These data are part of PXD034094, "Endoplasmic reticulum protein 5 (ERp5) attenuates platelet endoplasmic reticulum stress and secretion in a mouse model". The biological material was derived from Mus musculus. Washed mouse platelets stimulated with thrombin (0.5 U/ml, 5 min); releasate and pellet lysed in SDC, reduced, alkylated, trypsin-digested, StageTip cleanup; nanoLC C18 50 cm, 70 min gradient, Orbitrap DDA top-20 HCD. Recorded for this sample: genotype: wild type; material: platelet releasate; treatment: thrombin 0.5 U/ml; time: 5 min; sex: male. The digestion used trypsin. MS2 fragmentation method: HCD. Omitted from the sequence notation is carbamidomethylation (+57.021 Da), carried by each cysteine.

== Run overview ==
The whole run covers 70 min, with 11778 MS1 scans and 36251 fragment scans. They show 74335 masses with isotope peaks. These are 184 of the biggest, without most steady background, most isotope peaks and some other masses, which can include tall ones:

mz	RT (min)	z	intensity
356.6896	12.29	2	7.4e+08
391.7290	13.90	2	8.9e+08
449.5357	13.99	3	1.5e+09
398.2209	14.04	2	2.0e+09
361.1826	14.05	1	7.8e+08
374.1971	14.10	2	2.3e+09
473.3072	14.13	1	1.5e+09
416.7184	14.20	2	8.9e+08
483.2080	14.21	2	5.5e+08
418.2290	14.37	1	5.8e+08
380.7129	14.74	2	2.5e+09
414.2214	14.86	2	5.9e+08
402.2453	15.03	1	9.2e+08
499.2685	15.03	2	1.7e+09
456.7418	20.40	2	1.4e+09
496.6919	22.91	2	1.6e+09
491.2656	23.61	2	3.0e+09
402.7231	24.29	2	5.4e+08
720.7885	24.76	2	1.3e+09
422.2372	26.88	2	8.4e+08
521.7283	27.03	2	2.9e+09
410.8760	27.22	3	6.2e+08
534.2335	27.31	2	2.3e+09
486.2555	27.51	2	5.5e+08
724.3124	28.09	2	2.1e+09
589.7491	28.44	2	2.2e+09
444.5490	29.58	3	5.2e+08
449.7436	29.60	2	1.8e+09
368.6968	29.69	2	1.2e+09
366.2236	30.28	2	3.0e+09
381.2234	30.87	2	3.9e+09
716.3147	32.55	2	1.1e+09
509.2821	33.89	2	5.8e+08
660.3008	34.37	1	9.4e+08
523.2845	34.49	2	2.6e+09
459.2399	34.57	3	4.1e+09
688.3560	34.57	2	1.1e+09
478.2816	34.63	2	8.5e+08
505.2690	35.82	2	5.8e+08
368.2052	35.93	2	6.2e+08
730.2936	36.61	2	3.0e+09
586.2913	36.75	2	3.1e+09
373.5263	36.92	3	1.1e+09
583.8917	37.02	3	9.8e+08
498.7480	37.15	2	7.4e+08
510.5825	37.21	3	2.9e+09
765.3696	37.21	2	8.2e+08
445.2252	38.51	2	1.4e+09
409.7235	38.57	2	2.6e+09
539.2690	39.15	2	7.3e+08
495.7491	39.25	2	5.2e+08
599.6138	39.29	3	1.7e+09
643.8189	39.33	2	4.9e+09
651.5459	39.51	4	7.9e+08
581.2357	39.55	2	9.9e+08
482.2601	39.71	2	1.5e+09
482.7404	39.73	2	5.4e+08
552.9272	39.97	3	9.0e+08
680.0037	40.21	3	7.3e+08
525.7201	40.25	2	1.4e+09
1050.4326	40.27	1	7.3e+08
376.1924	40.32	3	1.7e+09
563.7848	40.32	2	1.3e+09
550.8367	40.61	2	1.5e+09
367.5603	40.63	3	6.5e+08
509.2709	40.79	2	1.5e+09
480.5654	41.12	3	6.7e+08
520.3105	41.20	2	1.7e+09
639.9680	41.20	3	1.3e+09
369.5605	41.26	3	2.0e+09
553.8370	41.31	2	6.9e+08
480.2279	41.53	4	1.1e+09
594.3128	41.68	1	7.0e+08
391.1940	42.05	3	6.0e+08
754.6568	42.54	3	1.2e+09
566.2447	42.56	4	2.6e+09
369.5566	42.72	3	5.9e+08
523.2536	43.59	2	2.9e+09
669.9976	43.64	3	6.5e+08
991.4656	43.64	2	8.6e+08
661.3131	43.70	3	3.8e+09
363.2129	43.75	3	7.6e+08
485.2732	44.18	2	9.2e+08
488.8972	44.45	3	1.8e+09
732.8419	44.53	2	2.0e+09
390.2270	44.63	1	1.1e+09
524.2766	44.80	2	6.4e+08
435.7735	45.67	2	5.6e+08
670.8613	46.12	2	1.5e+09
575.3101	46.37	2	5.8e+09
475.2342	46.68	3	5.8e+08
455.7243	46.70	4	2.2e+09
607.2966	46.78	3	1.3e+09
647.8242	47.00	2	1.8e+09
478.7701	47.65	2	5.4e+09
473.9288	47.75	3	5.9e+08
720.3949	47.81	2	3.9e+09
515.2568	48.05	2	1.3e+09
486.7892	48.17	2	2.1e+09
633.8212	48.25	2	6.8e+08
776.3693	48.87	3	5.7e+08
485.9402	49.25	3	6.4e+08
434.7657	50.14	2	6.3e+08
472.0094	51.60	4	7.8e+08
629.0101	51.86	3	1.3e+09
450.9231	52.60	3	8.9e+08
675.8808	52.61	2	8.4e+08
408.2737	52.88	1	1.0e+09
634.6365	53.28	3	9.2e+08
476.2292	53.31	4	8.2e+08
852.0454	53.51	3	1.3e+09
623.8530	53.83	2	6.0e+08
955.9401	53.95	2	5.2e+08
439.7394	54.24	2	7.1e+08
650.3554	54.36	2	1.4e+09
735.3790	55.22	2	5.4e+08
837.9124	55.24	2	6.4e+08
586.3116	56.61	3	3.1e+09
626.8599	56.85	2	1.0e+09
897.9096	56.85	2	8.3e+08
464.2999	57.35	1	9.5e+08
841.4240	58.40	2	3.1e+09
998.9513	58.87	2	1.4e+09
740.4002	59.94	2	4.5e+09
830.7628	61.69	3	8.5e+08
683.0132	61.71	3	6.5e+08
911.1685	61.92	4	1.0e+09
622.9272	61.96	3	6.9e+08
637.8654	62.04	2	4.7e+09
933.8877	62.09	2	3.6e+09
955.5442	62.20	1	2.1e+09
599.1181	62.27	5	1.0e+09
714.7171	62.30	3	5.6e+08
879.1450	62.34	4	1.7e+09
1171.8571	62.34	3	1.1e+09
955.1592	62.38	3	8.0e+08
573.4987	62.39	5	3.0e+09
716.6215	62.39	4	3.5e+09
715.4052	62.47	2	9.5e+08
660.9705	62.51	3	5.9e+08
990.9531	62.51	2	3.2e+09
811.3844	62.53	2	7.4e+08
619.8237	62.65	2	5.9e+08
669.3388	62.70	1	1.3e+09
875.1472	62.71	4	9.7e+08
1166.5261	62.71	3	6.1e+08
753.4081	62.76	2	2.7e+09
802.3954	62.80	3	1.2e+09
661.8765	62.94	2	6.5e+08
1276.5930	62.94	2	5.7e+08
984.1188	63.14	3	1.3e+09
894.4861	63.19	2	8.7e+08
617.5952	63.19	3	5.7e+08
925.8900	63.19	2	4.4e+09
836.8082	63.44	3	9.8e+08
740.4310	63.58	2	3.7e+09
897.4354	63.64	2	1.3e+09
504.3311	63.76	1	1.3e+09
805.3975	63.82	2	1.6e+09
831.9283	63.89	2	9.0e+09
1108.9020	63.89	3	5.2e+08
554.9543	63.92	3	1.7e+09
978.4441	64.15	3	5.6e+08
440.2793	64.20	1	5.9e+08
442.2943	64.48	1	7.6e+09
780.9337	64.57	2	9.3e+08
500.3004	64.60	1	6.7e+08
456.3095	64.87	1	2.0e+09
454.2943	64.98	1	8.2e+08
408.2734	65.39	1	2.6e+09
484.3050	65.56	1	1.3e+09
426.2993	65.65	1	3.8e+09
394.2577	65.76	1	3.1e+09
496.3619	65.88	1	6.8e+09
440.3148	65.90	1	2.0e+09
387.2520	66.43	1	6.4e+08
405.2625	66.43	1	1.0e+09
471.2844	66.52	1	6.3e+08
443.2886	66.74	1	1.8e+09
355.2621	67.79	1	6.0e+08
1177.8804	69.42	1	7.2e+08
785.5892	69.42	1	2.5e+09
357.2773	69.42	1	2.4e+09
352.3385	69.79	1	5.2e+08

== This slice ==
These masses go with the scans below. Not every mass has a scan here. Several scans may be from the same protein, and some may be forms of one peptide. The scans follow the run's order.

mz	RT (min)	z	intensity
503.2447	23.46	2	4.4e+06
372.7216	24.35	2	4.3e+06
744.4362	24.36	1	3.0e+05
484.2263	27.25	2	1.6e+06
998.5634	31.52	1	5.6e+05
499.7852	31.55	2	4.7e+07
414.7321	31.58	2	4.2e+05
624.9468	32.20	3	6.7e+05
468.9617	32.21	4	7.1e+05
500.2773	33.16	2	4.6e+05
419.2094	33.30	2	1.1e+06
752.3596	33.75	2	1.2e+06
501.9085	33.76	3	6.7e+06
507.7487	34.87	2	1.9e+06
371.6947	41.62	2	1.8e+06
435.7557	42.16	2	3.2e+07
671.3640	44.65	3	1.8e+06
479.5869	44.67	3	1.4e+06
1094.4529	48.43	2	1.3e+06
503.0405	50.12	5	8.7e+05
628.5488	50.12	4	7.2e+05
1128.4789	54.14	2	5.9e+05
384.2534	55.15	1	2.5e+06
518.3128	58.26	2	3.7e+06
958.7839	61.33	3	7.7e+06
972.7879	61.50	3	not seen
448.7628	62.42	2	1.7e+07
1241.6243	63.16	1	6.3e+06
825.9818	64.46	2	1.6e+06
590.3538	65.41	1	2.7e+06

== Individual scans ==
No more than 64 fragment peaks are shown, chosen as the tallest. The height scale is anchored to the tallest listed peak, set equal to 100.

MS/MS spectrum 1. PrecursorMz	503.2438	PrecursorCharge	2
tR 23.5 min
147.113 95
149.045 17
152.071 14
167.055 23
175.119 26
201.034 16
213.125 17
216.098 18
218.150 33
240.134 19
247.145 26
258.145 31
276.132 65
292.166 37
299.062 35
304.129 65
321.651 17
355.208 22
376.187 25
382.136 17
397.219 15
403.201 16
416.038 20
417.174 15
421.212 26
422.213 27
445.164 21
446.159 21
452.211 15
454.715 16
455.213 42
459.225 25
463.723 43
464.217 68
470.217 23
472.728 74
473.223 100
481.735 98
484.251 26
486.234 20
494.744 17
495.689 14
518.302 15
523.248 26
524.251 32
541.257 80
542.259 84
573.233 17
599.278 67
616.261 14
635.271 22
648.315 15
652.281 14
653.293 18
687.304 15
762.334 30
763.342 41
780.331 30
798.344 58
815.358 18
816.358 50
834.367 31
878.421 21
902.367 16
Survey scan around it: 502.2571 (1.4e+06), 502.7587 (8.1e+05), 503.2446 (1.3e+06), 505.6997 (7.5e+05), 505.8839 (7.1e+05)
Peak assignments: -
Plausible peptides: unknown

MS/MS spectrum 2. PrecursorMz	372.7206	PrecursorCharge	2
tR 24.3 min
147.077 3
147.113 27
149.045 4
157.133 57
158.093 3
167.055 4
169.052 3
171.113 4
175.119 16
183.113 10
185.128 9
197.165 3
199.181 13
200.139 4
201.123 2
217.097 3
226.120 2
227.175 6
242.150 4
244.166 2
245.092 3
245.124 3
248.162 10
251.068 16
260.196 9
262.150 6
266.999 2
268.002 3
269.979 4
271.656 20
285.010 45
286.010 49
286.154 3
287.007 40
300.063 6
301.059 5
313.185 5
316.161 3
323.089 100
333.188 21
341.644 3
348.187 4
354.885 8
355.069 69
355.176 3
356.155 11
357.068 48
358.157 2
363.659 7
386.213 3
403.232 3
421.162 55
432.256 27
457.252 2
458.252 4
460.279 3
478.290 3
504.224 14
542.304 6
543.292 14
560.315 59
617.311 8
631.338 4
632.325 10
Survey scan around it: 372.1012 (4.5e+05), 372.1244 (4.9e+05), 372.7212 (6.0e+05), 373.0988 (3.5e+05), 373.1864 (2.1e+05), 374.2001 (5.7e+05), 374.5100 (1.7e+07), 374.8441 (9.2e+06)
Peak assignments:
157.133	a2+
158.093	y1-NH3+
175.119	y1+
185.128	b2+
245.124	y2-NH3+
262.150	y2+
271.656	y5-H2O++
313.185	b3+
316.161	y3-NH3+
333.188	y3+
432.256	y4+
542.304	y5-H2O+
543.292	y5-NH3+
560.315	y5+
Plausible peptides:
1) AIQVASR (prob. 95%)
2) LAQGLSR (prob. 5%)

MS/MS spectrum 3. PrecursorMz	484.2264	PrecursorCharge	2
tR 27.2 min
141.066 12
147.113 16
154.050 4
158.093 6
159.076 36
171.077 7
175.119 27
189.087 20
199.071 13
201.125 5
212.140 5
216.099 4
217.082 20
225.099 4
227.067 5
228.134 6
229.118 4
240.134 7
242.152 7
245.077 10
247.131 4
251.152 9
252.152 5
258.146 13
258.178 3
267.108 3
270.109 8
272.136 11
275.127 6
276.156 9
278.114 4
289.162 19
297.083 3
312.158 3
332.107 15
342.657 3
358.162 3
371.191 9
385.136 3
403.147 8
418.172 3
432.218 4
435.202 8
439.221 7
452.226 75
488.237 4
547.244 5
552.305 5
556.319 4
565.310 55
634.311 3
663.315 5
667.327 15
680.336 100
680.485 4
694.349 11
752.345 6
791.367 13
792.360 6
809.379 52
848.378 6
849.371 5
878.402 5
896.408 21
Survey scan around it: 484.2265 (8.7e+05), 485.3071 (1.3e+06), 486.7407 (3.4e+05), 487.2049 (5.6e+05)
Peak assignments:
141.066	b2-H2O+
158.093	y1-NH3+
159.076	b2+
175.119	y1+
189.087	int. SE-CO
199.071	int. SE-H2O
201.125	int. DI-CO
217.082	int. SE
227.067	int. ED-H2O
229.118	int. DI
245.077	int. ED
270.109	b3-H2O+
272.136	y2-NH3+
278.114	int. YN
289.162	y2+
332.107	int. SED
358.162	int. EDI
385.136	b4-H2O+
403.147	b4+
435.202	y3-NH3+
452.226	y3+
565.310	y4+
663.315	y5-NH3+
680.336	y5+
791.367	y6-H2O+
792.360	y6-NH3+
809.379	y6+
878.402	y7-H2O+
896.408	y7+
Plausible peptides:
1) ASEDIYNR (prob. 99%)

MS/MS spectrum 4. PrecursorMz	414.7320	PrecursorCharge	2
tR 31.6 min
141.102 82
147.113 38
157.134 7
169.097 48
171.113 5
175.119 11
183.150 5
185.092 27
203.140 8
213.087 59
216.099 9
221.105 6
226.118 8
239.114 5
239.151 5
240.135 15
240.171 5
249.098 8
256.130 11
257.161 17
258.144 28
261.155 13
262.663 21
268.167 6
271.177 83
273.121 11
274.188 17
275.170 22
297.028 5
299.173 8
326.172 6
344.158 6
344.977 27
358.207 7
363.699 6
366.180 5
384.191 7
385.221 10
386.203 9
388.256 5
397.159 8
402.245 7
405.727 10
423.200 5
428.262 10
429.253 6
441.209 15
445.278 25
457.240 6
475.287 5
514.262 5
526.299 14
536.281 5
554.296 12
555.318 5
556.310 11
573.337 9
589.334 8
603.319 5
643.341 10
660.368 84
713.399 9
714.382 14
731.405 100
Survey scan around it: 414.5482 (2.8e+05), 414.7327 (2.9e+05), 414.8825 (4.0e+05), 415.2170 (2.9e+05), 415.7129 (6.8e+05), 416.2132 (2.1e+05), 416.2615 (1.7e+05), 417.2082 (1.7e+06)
Peak assignments:
141.102	a2+
147.113	y1+
169.097	b2+
171.113	int. GL
216.099	int. SQ
256.130	b3+
257.161	y2-H2O+
258.144	y2-NH3+
273.121	int. SQG
275.170	y2+
299.173	int. QGL
344.158	int. ASQG
366.180	b4-H2O+
384.191	b4+
386.203	int. SQGL
388.256	y3+
405.727	p-H2O++
423.200	b5-H2O+
441.209	b5+
445.278	y4+
526.299	a6+
536.281	b6-H2O+
554.296	b6+
556.310	y5-NH3+
573.337	y5+
643.341	y6-NH3+
660.368	y6+
713.399	y7-H2O+
714.382	y7-NH3+
731.405	y7+
Plausible peptides:
1) PASQGLQK (prob. 99%)

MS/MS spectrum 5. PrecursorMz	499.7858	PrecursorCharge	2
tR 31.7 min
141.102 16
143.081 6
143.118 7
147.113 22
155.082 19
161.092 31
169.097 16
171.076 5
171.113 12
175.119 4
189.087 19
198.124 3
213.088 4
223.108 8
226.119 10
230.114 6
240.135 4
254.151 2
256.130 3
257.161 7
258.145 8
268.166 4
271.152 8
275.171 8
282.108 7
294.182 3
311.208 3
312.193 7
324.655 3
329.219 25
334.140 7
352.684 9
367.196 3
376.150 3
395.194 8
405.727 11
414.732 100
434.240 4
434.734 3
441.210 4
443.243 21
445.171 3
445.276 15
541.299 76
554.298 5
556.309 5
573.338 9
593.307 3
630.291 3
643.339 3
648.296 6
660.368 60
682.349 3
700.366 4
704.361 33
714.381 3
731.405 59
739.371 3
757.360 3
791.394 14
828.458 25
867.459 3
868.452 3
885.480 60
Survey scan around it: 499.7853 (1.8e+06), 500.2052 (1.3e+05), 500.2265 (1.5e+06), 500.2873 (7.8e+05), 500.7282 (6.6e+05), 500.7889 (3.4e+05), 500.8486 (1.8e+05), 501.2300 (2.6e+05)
Compared with scan 4, this peptide measures about 170.11 Da heavier. The two peak together, so the shorter may have broken off the longer in the ion source. Shared peaks include scan 4's y1+, y2+, y4+, y5+, y6+ and y7+. Moved by the same mass: that scan's b4+ to 554.298 (b6+ here).
Peak assignments:
141.102	int. PA-CO
143.118	a2+
147.113	y1+
155.082	int. GP
169.097	int. PA
171.113	b2+
226.119	int. GPA
256.130	int. PAS
257.161	y2-H2O+
258.145	y2-NH3+
268.166	b3+
275.171	y2+
405.727	y8-H2O++
414.732	y8++
434.240	y9-H2O++
434.734	y9-NH3++
441.210	int. PASQG
443.243	y9++
445.276	y4+
554.298	b6+
556.309	y5-NH3+
573.338	y5+
593.307	b7-H2O+
643.339	y6-NH3+
660.368	y6+
714.381	y7-NH3+
731.405	y7+
828.458	y8+
868.452	y9-NH3+
885.480	y9+
Plausible peptides:
1) IGPASQGLQK (prob. 99%)

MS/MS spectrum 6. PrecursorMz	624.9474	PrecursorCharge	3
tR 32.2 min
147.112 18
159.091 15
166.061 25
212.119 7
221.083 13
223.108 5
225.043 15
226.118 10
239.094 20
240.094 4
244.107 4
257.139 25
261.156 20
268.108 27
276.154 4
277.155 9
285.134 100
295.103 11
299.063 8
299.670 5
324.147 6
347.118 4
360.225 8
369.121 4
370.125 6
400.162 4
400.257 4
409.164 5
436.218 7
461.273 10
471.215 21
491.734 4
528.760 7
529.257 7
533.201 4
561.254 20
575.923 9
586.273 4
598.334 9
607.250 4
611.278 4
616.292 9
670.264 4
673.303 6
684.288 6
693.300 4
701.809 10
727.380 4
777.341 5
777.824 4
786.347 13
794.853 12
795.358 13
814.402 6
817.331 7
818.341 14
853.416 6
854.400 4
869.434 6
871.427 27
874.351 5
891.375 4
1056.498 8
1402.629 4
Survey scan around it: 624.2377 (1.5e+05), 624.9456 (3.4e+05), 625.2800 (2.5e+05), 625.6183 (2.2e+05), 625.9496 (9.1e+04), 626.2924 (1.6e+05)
Peak assignments:
147.112	y1+
159.091	immonium W
244.107	int. WG
257.139	a2+
261.156	y2+
285.134	b2+
299.670	y5++
324.147	int. HW
347.118	int. GSSD
360.225	y3+
400.162	b7-H2O++
409.164	b7++
436.218	y8++
461.273	y4+
471.215	b3+
491.734	y9-NH3++
528.760	y10++
529.257	y10++ isotope
575.923	y16+++
586.273	y11++
598.334	y5+
673.303	y13++
684.288	b6-H2O+
693.300	y14-NH3++
701.809	y14++
727.380	y6+
786.347	y15-NH3++
794.853	y15++
795.358	y15++ isotope
814.402	y7+
817.331	b7+
853.416	y8-H2O+
854.400	y8-NH3+
871.427	y8+
874.351	b8+
1056.498	y10+
1402.629	y14+
Plausible peptides:
1) FHWGSSDGQGSEHTVNK (prob. 99%)

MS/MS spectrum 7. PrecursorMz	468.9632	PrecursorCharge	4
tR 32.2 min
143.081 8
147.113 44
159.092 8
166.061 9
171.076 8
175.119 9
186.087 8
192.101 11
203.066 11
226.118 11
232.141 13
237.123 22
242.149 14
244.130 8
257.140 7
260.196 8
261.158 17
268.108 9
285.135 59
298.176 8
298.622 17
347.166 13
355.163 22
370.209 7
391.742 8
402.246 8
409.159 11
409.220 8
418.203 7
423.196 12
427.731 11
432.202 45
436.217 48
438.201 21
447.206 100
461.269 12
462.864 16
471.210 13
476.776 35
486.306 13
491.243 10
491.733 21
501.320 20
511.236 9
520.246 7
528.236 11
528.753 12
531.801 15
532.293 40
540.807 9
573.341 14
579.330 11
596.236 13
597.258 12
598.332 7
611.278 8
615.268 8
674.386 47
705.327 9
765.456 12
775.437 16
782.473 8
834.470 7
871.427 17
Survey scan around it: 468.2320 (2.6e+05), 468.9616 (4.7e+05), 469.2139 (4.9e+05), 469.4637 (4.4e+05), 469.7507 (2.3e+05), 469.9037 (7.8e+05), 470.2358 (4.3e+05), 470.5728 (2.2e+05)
The same neutral mass as scan 6, at another charge and at about the same time. Shared peaks include scan 6's b3+, y1+, y2+, y4+, y5+, y8+, y8++ and y10++.
Peak assignments:
147.113	y1+
159.092	immonium W
244.130	y2-NH3+
257.140	a2+
261.158	y2+
285.135	b2+
436.217	y8++
461.269	y4+
471.210	b3+
491.243	y9-H2O++
491.733	y9-NH3++
520.246	y10-NH3++
528.236	b4+
528.753	y10++
597.258	b5-H2O+
598.332	y5+
615.268	b5+
871.427	y8+
Plausible peptides:
1) FHWGSSDGQGSEHTVNK (prob. 99%)

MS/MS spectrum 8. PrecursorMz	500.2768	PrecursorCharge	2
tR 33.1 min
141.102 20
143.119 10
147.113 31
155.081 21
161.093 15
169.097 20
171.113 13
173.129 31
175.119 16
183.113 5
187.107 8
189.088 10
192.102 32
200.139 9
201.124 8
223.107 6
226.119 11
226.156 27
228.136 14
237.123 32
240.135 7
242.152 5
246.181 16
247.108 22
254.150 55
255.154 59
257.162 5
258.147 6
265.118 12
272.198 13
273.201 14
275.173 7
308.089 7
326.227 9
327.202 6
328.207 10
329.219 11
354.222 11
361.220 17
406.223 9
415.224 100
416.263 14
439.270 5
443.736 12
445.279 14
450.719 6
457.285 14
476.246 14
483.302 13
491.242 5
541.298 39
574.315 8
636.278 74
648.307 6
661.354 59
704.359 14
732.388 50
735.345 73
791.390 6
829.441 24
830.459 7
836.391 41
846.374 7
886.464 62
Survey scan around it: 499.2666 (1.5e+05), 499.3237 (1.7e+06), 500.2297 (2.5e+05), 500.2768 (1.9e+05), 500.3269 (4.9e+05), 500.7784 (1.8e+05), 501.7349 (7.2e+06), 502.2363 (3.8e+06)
Compared with scan 5, this peptide measures about 0.98 Da heavier. The peaks in common include scan 5's b2+, y1+, y2+ and y4+. Shifted by that mass, divided by the ion's charge: scan 5's y5+ to 574.315, y6+ to 661.354, y7+ to 732.388, y8+ to 829.441, y8++ to 415.224.
Peak assignments:
143.119	a2+
147.113	y1+
171.113	b2+
226.119	int. GPA
257.162	y2-H2O+
258.147	y2-NH3+
275.173	y2+
406.223	y8-H2O++
415.224	y8++
443.736	y9++
445.279	y4+
574.315	y5+
661.354	y6+
732.388	y7+
829.441	y8+
886.464	y9+
Plausible peptides:
1) IGPASQ[+0.9840]GLQK (prob. 99%)

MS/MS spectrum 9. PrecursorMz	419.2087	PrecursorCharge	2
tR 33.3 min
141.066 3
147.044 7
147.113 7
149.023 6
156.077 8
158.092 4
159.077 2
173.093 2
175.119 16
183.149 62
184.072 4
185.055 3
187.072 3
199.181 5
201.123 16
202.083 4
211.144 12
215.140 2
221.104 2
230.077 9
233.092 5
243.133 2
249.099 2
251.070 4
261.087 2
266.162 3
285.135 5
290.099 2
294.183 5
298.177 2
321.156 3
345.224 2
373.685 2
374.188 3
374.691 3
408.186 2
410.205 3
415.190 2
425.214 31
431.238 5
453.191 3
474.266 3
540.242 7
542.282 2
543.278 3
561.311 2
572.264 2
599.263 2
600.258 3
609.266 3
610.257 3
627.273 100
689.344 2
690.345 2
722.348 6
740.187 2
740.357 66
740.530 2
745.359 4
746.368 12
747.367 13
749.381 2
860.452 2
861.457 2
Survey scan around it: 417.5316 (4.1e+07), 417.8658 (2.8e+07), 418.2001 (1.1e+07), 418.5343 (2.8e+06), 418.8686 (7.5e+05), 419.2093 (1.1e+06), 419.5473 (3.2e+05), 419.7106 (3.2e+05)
Peak assignments:
158.092	y1-NH3+
175.119	y1+
183.149	a2+
201.123	int. LS
211.144	b2+
290.099	int. SDS
298.177	b3+
321.156	y2-NH3+
408.186	y3-NH3+
410.205	p-H2O++
425.214	y3+
540.242	y4+
609.266	y5-H2O+
627.273	y5+
722.348	y6-H2O+
740.357	y6+
Plausible peptides:
1) PLSDSYR (prob. 99%)

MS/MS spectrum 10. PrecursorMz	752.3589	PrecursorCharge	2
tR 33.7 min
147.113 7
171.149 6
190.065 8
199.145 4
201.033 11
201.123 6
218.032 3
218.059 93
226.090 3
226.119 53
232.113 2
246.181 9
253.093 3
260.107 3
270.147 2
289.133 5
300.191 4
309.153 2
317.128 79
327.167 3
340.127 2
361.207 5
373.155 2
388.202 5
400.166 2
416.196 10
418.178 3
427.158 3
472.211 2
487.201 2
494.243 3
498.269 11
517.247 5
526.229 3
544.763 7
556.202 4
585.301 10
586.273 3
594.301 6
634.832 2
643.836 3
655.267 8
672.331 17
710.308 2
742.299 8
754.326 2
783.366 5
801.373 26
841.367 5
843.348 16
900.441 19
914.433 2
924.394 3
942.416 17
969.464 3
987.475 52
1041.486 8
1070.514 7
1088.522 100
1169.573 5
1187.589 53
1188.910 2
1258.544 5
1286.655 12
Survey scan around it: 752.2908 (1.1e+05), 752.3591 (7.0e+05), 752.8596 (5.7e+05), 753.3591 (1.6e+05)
Peak assignments:
147.113	y1+
171.149	int. VV-CO
190.065	a2+
199.145	int. VV
201.123	int. VT
218.059	b2+
232.113	int. CV-CO
246.181	y2+
253.093	int. HD
260.107	int. CV
289.133	a3+
300.191	int. VVT
317.128	b3+
340.127	int. SHD
361.207	y3+
388.202	a4+
416.196	b4+
427.158	int. SSHD
494.243	y9++
498.269	y4+
517.247	b5+
544.763	y10++
585.301	y5+
594.301	y11++
634.832	y12-H2O++
643.836	y12++
672.331	y6+
783.366	y7-H2O+
801.373	y7+
900.441	y8+
969.464	y9-H2O+
987.475	y9+
1070.514	y10-H2O+
1088.522	y10+
1169.573	y11-H2O+
1187.589	y11+
1258.544	b12+
1286.655	y12+
Plausible peptides:
1) GCVVTSVESSHDVK (prob. 99%)

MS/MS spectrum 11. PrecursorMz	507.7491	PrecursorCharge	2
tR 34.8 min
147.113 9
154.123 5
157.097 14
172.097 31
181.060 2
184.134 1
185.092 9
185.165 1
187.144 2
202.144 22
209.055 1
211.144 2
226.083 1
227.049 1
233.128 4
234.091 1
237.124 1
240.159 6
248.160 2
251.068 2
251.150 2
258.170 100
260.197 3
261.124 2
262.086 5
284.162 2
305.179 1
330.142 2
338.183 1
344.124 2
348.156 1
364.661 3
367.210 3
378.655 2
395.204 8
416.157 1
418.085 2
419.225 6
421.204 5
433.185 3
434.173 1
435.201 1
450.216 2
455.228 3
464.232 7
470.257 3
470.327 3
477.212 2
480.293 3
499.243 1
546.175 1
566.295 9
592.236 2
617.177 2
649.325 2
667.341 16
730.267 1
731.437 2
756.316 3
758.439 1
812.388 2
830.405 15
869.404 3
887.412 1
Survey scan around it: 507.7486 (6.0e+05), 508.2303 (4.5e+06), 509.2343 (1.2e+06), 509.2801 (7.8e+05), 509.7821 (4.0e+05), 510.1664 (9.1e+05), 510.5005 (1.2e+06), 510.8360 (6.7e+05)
Peak assignments:
147.113	y1+
157.097	a2+
185.092	b2+
248.160	y2+
305.179	y3+
330.142	b3-H2O+
348.156	b3+
419.225	y5+
455.228	y9-H2O++
464.232	y9++
566.295	y6+
649.325	y7-H2O+
667.341	y7+
812.388	y8-H2O+
830.405	y8+
Plausible peptides:
1) SPYTFGGGTK (prob. 99%)

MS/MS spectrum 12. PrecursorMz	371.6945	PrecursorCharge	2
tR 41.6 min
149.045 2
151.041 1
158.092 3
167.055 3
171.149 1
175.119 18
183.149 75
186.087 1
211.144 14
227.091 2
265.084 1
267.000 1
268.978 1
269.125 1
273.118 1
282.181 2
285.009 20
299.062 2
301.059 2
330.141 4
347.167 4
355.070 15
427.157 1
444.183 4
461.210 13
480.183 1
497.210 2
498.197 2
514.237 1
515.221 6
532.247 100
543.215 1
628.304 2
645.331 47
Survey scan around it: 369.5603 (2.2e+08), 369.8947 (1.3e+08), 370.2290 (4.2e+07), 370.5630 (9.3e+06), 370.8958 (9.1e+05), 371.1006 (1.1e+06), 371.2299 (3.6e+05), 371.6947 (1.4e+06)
Peak assignments:
158.092	y1-NH3+
175.119	y1+
183.149	a2+
186.087	int. AN
211.144	b2+
273.118	y2-NH3+
282.181	b3+
330.141	y3-NH3+
347.167	y3+
444.183	y4-NH3+
461.210	y4+
514.237	y5-H2O+
515.221	y5-NH3+
532.247	y5+
628.304	y6-NH3+
645.331	y6+
Plausible peptides:
1) PIANGDR (prob. 99%)

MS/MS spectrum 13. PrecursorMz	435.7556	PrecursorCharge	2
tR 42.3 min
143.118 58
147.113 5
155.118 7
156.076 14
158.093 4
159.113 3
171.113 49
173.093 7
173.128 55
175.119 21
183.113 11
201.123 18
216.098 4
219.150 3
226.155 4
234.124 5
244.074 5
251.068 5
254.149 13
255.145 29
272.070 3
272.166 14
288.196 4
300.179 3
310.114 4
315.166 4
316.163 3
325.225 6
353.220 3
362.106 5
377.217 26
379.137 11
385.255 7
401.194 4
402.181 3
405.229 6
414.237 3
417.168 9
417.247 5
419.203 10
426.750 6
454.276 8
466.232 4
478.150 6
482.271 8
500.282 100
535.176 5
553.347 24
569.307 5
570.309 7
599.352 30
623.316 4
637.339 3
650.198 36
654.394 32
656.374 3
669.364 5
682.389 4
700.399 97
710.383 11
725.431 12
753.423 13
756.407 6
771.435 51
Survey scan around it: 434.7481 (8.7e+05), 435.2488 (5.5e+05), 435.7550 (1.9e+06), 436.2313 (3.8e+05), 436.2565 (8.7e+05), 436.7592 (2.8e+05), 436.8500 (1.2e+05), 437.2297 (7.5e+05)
Peak assignments:
143.118	a2+
158.093	y1-NH3+
171.113	b2+
175.119	y1+
255.145	y2-NH3+
385.255	y3+
426.750	p-H2O++
454.276	y4-H2O+
682.389	y6-H2O+
700.399	y6+
Plausible peptides:
1) AVVESLPR (prob. 75%)

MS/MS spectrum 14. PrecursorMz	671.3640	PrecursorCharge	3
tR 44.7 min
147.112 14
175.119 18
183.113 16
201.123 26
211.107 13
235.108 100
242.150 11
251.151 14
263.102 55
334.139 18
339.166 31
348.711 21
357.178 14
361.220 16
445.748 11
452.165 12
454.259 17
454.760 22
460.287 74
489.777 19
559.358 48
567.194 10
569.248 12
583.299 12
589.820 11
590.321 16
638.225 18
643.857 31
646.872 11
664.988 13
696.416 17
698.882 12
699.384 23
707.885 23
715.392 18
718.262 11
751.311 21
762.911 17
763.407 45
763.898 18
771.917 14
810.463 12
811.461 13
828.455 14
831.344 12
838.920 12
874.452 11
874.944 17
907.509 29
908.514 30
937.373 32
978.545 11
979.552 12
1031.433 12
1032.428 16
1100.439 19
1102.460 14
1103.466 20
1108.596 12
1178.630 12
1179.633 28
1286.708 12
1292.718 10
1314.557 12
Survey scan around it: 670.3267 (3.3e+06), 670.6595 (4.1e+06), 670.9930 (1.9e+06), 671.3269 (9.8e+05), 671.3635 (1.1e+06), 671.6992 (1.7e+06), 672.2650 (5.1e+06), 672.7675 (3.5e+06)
Peak assignments:
147.112	y1+
201.123	a2+
211.107	b2-H2O+
339.166	b3-H2O+
348.711	y7-H2O++
357.178	b3+
643.857	y13++
696.416	y7-H2O+
698.882	y14-H2O++
699.384	y14-NH3++
707.885	y14++
762.911	y15-H2O++
763.407	y15-NH3++
771.917	y15++
828.455	y16++
874.944	b17-H2O++
1286.708	y13+
Plausible peptides:
1) Q[+0.9840]VQLQQSGSELVRPGASVK (prob. 80%)

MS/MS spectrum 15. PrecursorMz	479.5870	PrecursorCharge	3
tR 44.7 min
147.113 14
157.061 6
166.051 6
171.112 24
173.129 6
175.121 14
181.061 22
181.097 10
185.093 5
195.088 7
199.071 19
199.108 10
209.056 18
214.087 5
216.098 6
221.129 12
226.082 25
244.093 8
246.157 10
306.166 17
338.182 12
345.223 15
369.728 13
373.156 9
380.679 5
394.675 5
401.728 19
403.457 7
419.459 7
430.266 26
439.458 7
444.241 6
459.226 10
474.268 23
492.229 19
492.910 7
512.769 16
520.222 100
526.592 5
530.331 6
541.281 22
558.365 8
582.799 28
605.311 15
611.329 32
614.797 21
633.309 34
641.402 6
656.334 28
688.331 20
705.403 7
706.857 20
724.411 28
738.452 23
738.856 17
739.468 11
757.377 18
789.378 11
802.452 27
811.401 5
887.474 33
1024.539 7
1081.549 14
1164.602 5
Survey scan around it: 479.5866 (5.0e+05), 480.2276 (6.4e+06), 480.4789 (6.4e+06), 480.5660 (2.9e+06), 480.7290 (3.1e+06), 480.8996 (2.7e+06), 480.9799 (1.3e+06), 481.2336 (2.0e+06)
Peak assignments: -
Plausible peptides: none found
Some peaks fit a peptide that may have been co-isolated: ENPTTFM[+15.9949]GHYLHEVAR (4+), giving b2+ 244.093, y2+ 246.157, y3+ 345.223, y4+ 474.268, y5+ 611.329, y6+ 724.411, y7+ 887.474, y8+ 1024.539, y9+ 1081.549

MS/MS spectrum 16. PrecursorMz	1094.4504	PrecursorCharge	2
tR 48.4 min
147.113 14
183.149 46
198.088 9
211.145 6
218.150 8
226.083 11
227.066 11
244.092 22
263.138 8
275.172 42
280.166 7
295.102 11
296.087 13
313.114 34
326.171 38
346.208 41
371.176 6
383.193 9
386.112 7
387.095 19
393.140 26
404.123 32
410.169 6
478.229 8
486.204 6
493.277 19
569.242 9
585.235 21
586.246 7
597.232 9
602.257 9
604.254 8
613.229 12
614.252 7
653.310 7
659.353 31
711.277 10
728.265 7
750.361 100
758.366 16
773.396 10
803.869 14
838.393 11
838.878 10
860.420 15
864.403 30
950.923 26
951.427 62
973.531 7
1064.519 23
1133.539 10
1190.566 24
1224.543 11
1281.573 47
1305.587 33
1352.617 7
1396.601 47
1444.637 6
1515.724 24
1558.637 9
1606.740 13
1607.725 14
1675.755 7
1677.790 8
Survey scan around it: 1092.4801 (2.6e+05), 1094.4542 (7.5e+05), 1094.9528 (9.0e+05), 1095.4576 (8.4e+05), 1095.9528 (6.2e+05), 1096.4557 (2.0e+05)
Peak assignments: -
Plausible peptides: unknown

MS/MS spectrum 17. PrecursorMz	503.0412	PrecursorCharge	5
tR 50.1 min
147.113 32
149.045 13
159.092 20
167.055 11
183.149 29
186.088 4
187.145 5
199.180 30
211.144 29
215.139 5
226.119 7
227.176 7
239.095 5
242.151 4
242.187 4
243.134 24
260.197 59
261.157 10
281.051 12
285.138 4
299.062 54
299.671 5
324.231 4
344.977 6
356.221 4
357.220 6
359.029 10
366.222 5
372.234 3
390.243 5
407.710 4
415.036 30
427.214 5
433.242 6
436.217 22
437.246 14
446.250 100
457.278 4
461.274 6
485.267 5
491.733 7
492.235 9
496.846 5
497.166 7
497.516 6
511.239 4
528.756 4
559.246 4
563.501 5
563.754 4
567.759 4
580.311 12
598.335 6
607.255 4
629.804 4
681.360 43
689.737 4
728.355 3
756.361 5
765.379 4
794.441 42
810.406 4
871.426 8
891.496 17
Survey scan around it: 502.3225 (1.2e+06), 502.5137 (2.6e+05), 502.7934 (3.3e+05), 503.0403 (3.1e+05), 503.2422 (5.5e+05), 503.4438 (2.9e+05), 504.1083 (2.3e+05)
Relative to scan 7, the neutral mass is about 638.35 Da heavier. Recurring here: scan 7's y1+, y2+, y4+, y5+, y8+, y8++ and y10++.
Peak assignments:
147.113	y1+
159.092	immonium W
199.180	a2+
227.176	b2+
243.134	y6+++
261.157	y2+
299.671	y5++
407.710	y7++
427.214	y8-H2O++
436.217	y8++
461.274	y4+
485.267	b4-NH3+
491.733	y9-NH3++
528.756	y10++
580.311	y5-H2O+
598.335	y5+
728.355	b12++
871.426	y8+
Plausible peptides:
1) LIQFHFHWGSSDGQGSEHTVNK (prob. 90%)

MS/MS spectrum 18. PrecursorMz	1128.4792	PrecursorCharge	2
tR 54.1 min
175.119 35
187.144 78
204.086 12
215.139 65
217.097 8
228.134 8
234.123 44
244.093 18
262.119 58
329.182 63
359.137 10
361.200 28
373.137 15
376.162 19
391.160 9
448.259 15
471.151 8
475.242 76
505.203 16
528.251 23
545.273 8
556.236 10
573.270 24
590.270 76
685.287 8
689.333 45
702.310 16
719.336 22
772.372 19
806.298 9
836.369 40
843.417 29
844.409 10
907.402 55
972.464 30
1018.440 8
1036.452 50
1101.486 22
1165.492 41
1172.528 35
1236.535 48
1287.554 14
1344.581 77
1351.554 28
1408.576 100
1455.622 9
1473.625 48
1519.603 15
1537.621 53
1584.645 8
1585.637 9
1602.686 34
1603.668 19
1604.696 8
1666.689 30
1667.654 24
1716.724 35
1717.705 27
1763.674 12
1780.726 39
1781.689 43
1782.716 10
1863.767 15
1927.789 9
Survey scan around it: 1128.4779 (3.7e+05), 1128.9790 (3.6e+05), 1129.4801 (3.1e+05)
Peak assignments:
175.119	y1+
187.144	a2+
215.139	b2+
228.134	int. LN
234.123	int. NF-CO
244.093	int. NE
262.119	int. NF
329.182	b3+
361.200	y2+
373.137	int. NEE
376.162	int. NFN
391.160	int. FNE
475.242	y3+
505.203	int. NFNE
573.270	b5-NH3+
590.270	y4+
689.333	y5+
702.310	b6-NH3+
719.336	b6+
772.372	y6-CH4SO+
836.369	y6+
907.402	y7+
1018.440	y8-H2O+
1036.452	y8+
1165.492	y9+
1172.528	y10-CH4SO+
1236.535	y10+
1287.554	y11-CH4SO+
1344.581	y12-CH4SO+
1351.554	y11+
1408.576	y12+
1473.625	y13-CH4SO+
1519.603	y13-H2O+
1537.621	y13+
1602.686	b15-CH4SO+
1666.689	b15+
1780.726	y15+
1863.767	y16-CH4SO+
1927.789	y16+
Plausible peptides:
1) TLNFNEEGDAEEAM[+15.9949]VDNWR (prob. 99%)

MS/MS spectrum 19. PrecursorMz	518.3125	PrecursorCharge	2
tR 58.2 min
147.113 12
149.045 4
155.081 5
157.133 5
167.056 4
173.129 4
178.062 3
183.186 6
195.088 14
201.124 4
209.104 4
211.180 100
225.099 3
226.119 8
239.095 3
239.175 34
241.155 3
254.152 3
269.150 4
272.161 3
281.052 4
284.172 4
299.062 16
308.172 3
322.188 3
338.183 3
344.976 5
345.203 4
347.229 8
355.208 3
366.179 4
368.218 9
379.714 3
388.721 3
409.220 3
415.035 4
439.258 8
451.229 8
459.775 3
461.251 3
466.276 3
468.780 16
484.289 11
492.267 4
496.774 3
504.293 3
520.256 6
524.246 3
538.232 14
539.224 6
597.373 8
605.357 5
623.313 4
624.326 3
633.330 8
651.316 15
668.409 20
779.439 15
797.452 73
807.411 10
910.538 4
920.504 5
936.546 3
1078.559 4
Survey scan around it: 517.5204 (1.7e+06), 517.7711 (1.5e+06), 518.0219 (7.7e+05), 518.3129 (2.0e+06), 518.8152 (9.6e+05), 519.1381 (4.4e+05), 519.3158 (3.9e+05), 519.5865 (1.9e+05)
Peak assignments:
147.113	y1+
173.129	int. SI-CO
201.124	int. SI
211.180	a2+
225.099	int. HS
239.175	b2+
322.188	int. ALH
338.183	int. LHS
345.203	b6++
347.229	y3+
368.218	b3+
379.714	b7-H2O++
388.721	b7++
409.220	int. ALHS
439.258	b4+
451.229	int. EALH
466.276	y4-H2O+
484.289	y4+
597.373	y5+
668.409	y6+
779.439	y7-H2O+
797.452	y7+
910.538	y8+
Plausible peptides:
1) [+26.0157]-VLEALHSIK (prob. 35%)

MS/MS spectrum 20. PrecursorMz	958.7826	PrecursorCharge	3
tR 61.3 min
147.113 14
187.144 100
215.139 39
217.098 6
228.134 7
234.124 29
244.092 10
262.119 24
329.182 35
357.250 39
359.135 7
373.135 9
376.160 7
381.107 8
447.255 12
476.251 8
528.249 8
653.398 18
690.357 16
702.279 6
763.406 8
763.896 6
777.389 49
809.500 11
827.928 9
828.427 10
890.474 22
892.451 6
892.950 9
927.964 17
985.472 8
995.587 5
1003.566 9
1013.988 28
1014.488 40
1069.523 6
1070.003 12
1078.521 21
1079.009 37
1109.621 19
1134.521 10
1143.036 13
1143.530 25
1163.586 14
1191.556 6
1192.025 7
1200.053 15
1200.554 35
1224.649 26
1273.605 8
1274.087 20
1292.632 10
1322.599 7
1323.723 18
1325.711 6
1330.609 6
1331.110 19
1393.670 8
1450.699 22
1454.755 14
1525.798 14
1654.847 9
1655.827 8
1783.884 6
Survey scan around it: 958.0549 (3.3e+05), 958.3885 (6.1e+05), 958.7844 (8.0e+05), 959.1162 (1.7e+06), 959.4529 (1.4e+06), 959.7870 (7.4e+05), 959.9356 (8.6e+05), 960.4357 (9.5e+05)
Compared with scan 18, the neutral mass is about 618.38 Da heavier. Recurring here: scan 18's b2+ and b3+. Shifted by that mass: that scan's y6+ to 1454.755 (y12+ here), y7+ to 1525.798 (y13+ here), y8+ to 1654.847 (y14+ here), y9+ to 1783.884 (y15+ here).
Peak assignments:
147.113	y1+
187.144	a2+
215.139	b2+
228.134	int. LN
234.124	int. NF-CO
244.092	int. NE
262.119	int. NF
329.182	b3+
357.250	y3+
373.135	int. NEE
376.160	int. NFN
476.251	b4+
653.398	y6+
763.406	y13++
809.500	y7+
827.928	y14++
828.427	y14++ isotope
892.451	y15++
892.950	y15++ isotope
927.964	y16++
985.472	y17++
995.587	y8+
1013.988	y18++
1014.488	y18++ isotope
1070.003	y19-NH3++
1078.521	y19++
1109.621	y9+
1134.521	y20-NH3++
1143.036	y20++
1143.530	y20++ isotope
1191.556	y21-NH3++
1200.053	y21++
1200.554	y21++ isotope
1224.649	y10+
1273.605	y22++
1323.723	y11+
1330.609	y23++
1454.755	y12+
1525.798	y13+
1654.847	y14+
1783.884	y15+
Plausible peptides:
1) TLNFNEEGDAEEAMVDNWRPAQPLK (prob. 99%)

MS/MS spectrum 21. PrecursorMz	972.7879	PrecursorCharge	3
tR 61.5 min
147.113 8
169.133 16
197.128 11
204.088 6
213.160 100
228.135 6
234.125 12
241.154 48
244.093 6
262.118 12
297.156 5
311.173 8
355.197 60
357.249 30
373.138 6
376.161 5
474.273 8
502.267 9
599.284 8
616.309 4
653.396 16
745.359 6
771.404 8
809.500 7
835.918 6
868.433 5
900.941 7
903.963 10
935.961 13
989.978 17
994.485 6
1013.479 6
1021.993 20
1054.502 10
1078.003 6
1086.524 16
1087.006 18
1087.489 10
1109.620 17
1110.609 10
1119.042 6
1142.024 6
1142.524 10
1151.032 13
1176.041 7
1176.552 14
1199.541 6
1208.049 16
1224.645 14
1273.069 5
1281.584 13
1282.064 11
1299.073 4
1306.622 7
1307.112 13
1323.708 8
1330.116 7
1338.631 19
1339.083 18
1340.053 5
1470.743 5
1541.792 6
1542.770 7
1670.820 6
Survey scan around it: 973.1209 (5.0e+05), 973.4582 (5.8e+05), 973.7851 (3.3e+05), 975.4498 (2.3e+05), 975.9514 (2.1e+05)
Compared with scan 20, this peptide measures about 42.02 Da heavier. Recurring here: that scan's y1+, y3+, y6+, y7+, y9+, y10+ and y11+.
Peak assignments:
147.113	y1+
213.160	a2+
228.135	int. LN
234.125	int. NF-CO
241.154	b2+
244.093	int. NE
262.118	int. NF
297.156	int. PAQ
355.197	b3+
357.249	y3+
373.138	int. NEE
376.161	int. NFN
474.273	a4+
502.267	b4+
599.284	b5-NH3+
616.309	b5+
653.396	y6+
745.359	b6+
771.404	y13++
809.500	y7+
835.918	y14++
903.963	y16-CH4SO++
935.961	y16++
989.978	y18-CH4SO++
1013.479	y18-NH3++
1021.993	y18++
1054.502	y19-CH4SO++
1078.003	y19-NH3++
1086.524	y19++
1109.620	y9+
1142.024	y20-H2O++
1142.524	y20-NH3++
1151.032	y20++
1199.541	y21-NH3++
1208.049	y21++
1224.645	y10+
1273.069	y22-NH3++
1281.584	y22++
1323.708	y11+
1470.743	y12+
1541.792	y13+
1670.820	y14+
Plausible peptides:
1) [+26.0157]-TLNFNEEGDAEEAM[+15.9949]VDNWRPAQPLK (prob. 85%)

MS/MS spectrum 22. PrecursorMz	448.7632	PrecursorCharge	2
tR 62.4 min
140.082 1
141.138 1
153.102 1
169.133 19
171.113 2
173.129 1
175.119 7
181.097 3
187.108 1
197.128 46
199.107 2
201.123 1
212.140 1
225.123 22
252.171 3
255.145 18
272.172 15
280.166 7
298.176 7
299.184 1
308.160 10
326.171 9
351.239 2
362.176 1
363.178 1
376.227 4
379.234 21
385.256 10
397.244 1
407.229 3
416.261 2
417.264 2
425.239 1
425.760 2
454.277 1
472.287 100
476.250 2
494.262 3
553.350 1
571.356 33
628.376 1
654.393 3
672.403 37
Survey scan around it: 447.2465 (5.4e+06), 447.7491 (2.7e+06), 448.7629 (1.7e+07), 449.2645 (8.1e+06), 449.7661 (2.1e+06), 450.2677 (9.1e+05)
Peak assignments:
169.133	a2+
173.129	int. SL-CO
175.119	y1+
187.108	int. VS
197.128	b2+
201.123	int. SL
255.145	y2-NH3+
272.172	y2+
298.176	a3+
308.160	b3-H2O+
326.171	b3+
385.256	y3+
397.244	a4+
407.229	b4-H2O+
425.239	b4+
454.277	y4-H2O+
472.287	y4+
494.262	b5-H2O+
553.350	y5-H2O+
571.356	y5+
Plausible peptides:
1) [+26.0157]-AVEVSLPR (prob. 60%)
2) [+26.0157]-AVVESLPR (prob. 10%)

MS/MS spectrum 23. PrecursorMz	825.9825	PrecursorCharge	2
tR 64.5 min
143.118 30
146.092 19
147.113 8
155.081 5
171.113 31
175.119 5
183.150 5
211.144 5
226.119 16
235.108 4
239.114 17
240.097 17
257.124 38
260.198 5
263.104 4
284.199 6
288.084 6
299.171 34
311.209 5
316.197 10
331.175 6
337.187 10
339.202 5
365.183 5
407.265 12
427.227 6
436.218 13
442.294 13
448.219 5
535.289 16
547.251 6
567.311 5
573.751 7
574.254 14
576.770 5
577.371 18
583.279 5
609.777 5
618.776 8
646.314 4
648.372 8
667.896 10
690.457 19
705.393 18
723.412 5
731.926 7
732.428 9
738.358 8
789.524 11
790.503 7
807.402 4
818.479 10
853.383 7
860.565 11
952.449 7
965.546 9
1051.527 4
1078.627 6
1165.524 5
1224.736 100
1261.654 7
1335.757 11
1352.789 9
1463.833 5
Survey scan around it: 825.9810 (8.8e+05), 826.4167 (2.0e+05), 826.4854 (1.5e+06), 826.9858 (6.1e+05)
Peak assignments:
143.118	a2+
147.113	y1+
171.113	b2+
226.119	int. QP
257.124	int. QQ
260.198	y2+
284.199	int. LAV
299.171	b3+
365.183	int. PD[-18.0106]GL
407.265	y3+
427.227	b4+
436.218	int. PD[-18.0106]GLA
535.289	int. PD[-18.0106]GLAV
577.371	y5+
667.896	y13-H2O++
690.457	y6+
731.926	y14-H2O++
732.428	y14-H2O++ isotope
789.524	y7+
860.565	y8+
1224.736	y12+
1335.757	y13-NH3+
1352.789	y13+
1463.833	y14-NH3+
Plausible peptides:
1) AVQQPD[-18.0106]GLAVLGIFLK (prob. 85%)

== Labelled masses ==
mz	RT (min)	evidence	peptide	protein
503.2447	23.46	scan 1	no label	-
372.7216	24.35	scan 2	AIQVASR	Plek
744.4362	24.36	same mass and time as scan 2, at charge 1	AIQVASR	Plek
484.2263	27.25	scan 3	ASEDIYNR	scFv 6H8
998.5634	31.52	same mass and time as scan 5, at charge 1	IGPASQGLQK	Ca2
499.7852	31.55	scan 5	IGPASQGLQK	Ca2
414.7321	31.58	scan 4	PASQGLQK	Ca2
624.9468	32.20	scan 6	FHWGSSDGQGSEHTVNK	Ca2
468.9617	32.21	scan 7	FHWGSSDGQGSEHTVNK	Ca2
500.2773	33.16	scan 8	IGPASQ[+0.9840]GLQK	Ca2
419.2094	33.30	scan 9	PLSDSYR	Ca2
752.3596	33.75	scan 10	GCVVTSVESSHDVK	Plek
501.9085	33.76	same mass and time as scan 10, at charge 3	GCVVTSVESSHDVK	Plek
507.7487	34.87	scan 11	SPYTFGGGTK	Wgn-scFv
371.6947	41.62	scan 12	PIANGDR	Ca2
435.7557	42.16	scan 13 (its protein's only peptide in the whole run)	AVVESLPR (uncertain)	Rnf181, if the peptide is right (rests on one peptide)
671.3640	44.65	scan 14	Q[+0.9840]VQLQQSGSELVRPGASVK (uncertain)	scFv 6H8, if the peptide is right
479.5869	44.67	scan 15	no label	-
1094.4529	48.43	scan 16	no label	-
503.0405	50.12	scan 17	LIQFHFHWGSSDGQGSEHTVNK	Ca2
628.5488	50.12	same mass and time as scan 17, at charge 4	LIQFHFHWGSSDGQGSEHTVNK	Ca2
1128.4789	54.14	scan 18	TLNFNEEGDAEEAM[+15.9949]VDNWR	Ca2
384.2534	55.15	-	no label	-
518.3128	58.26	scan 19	[+26.0157]-VLEALHSIK (only a guess)	Ca2, if the peptide is right
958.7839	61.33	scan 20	TLNFNEEGDAEEAMVDNWRPAQPLK	Ca2
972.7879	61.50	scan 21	[+26.0157]-TLNFNEEGDAEEAM[+15.9949]VDNWRPAQPLK	Ca2
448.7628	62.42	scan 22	[+26.0157]-AVEVSLPR (uncertain)	-
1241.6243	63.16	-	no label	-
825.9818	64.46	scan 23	AVQQPD[-18.0106]GLAVLGIFLK	Ca2
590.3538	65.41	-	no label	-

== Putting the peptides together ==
- Scans 2 and 10: 2 peptides of Pleckstrin (Plek, Q9JHK5). These scans cover residues 294-307 and 341-347 of its 350 residues.
- Scans 4, 5, 6, 7, 8, 9, 12, 17, 18, 20, 21 and 23: 9 peptides of Carbonic anhydrase 2 (Ca2, P00920). These scans cover residues 21-27, 83-111, 133-158 and 227-251 of its 260 residues. Scan 19 may belong here too.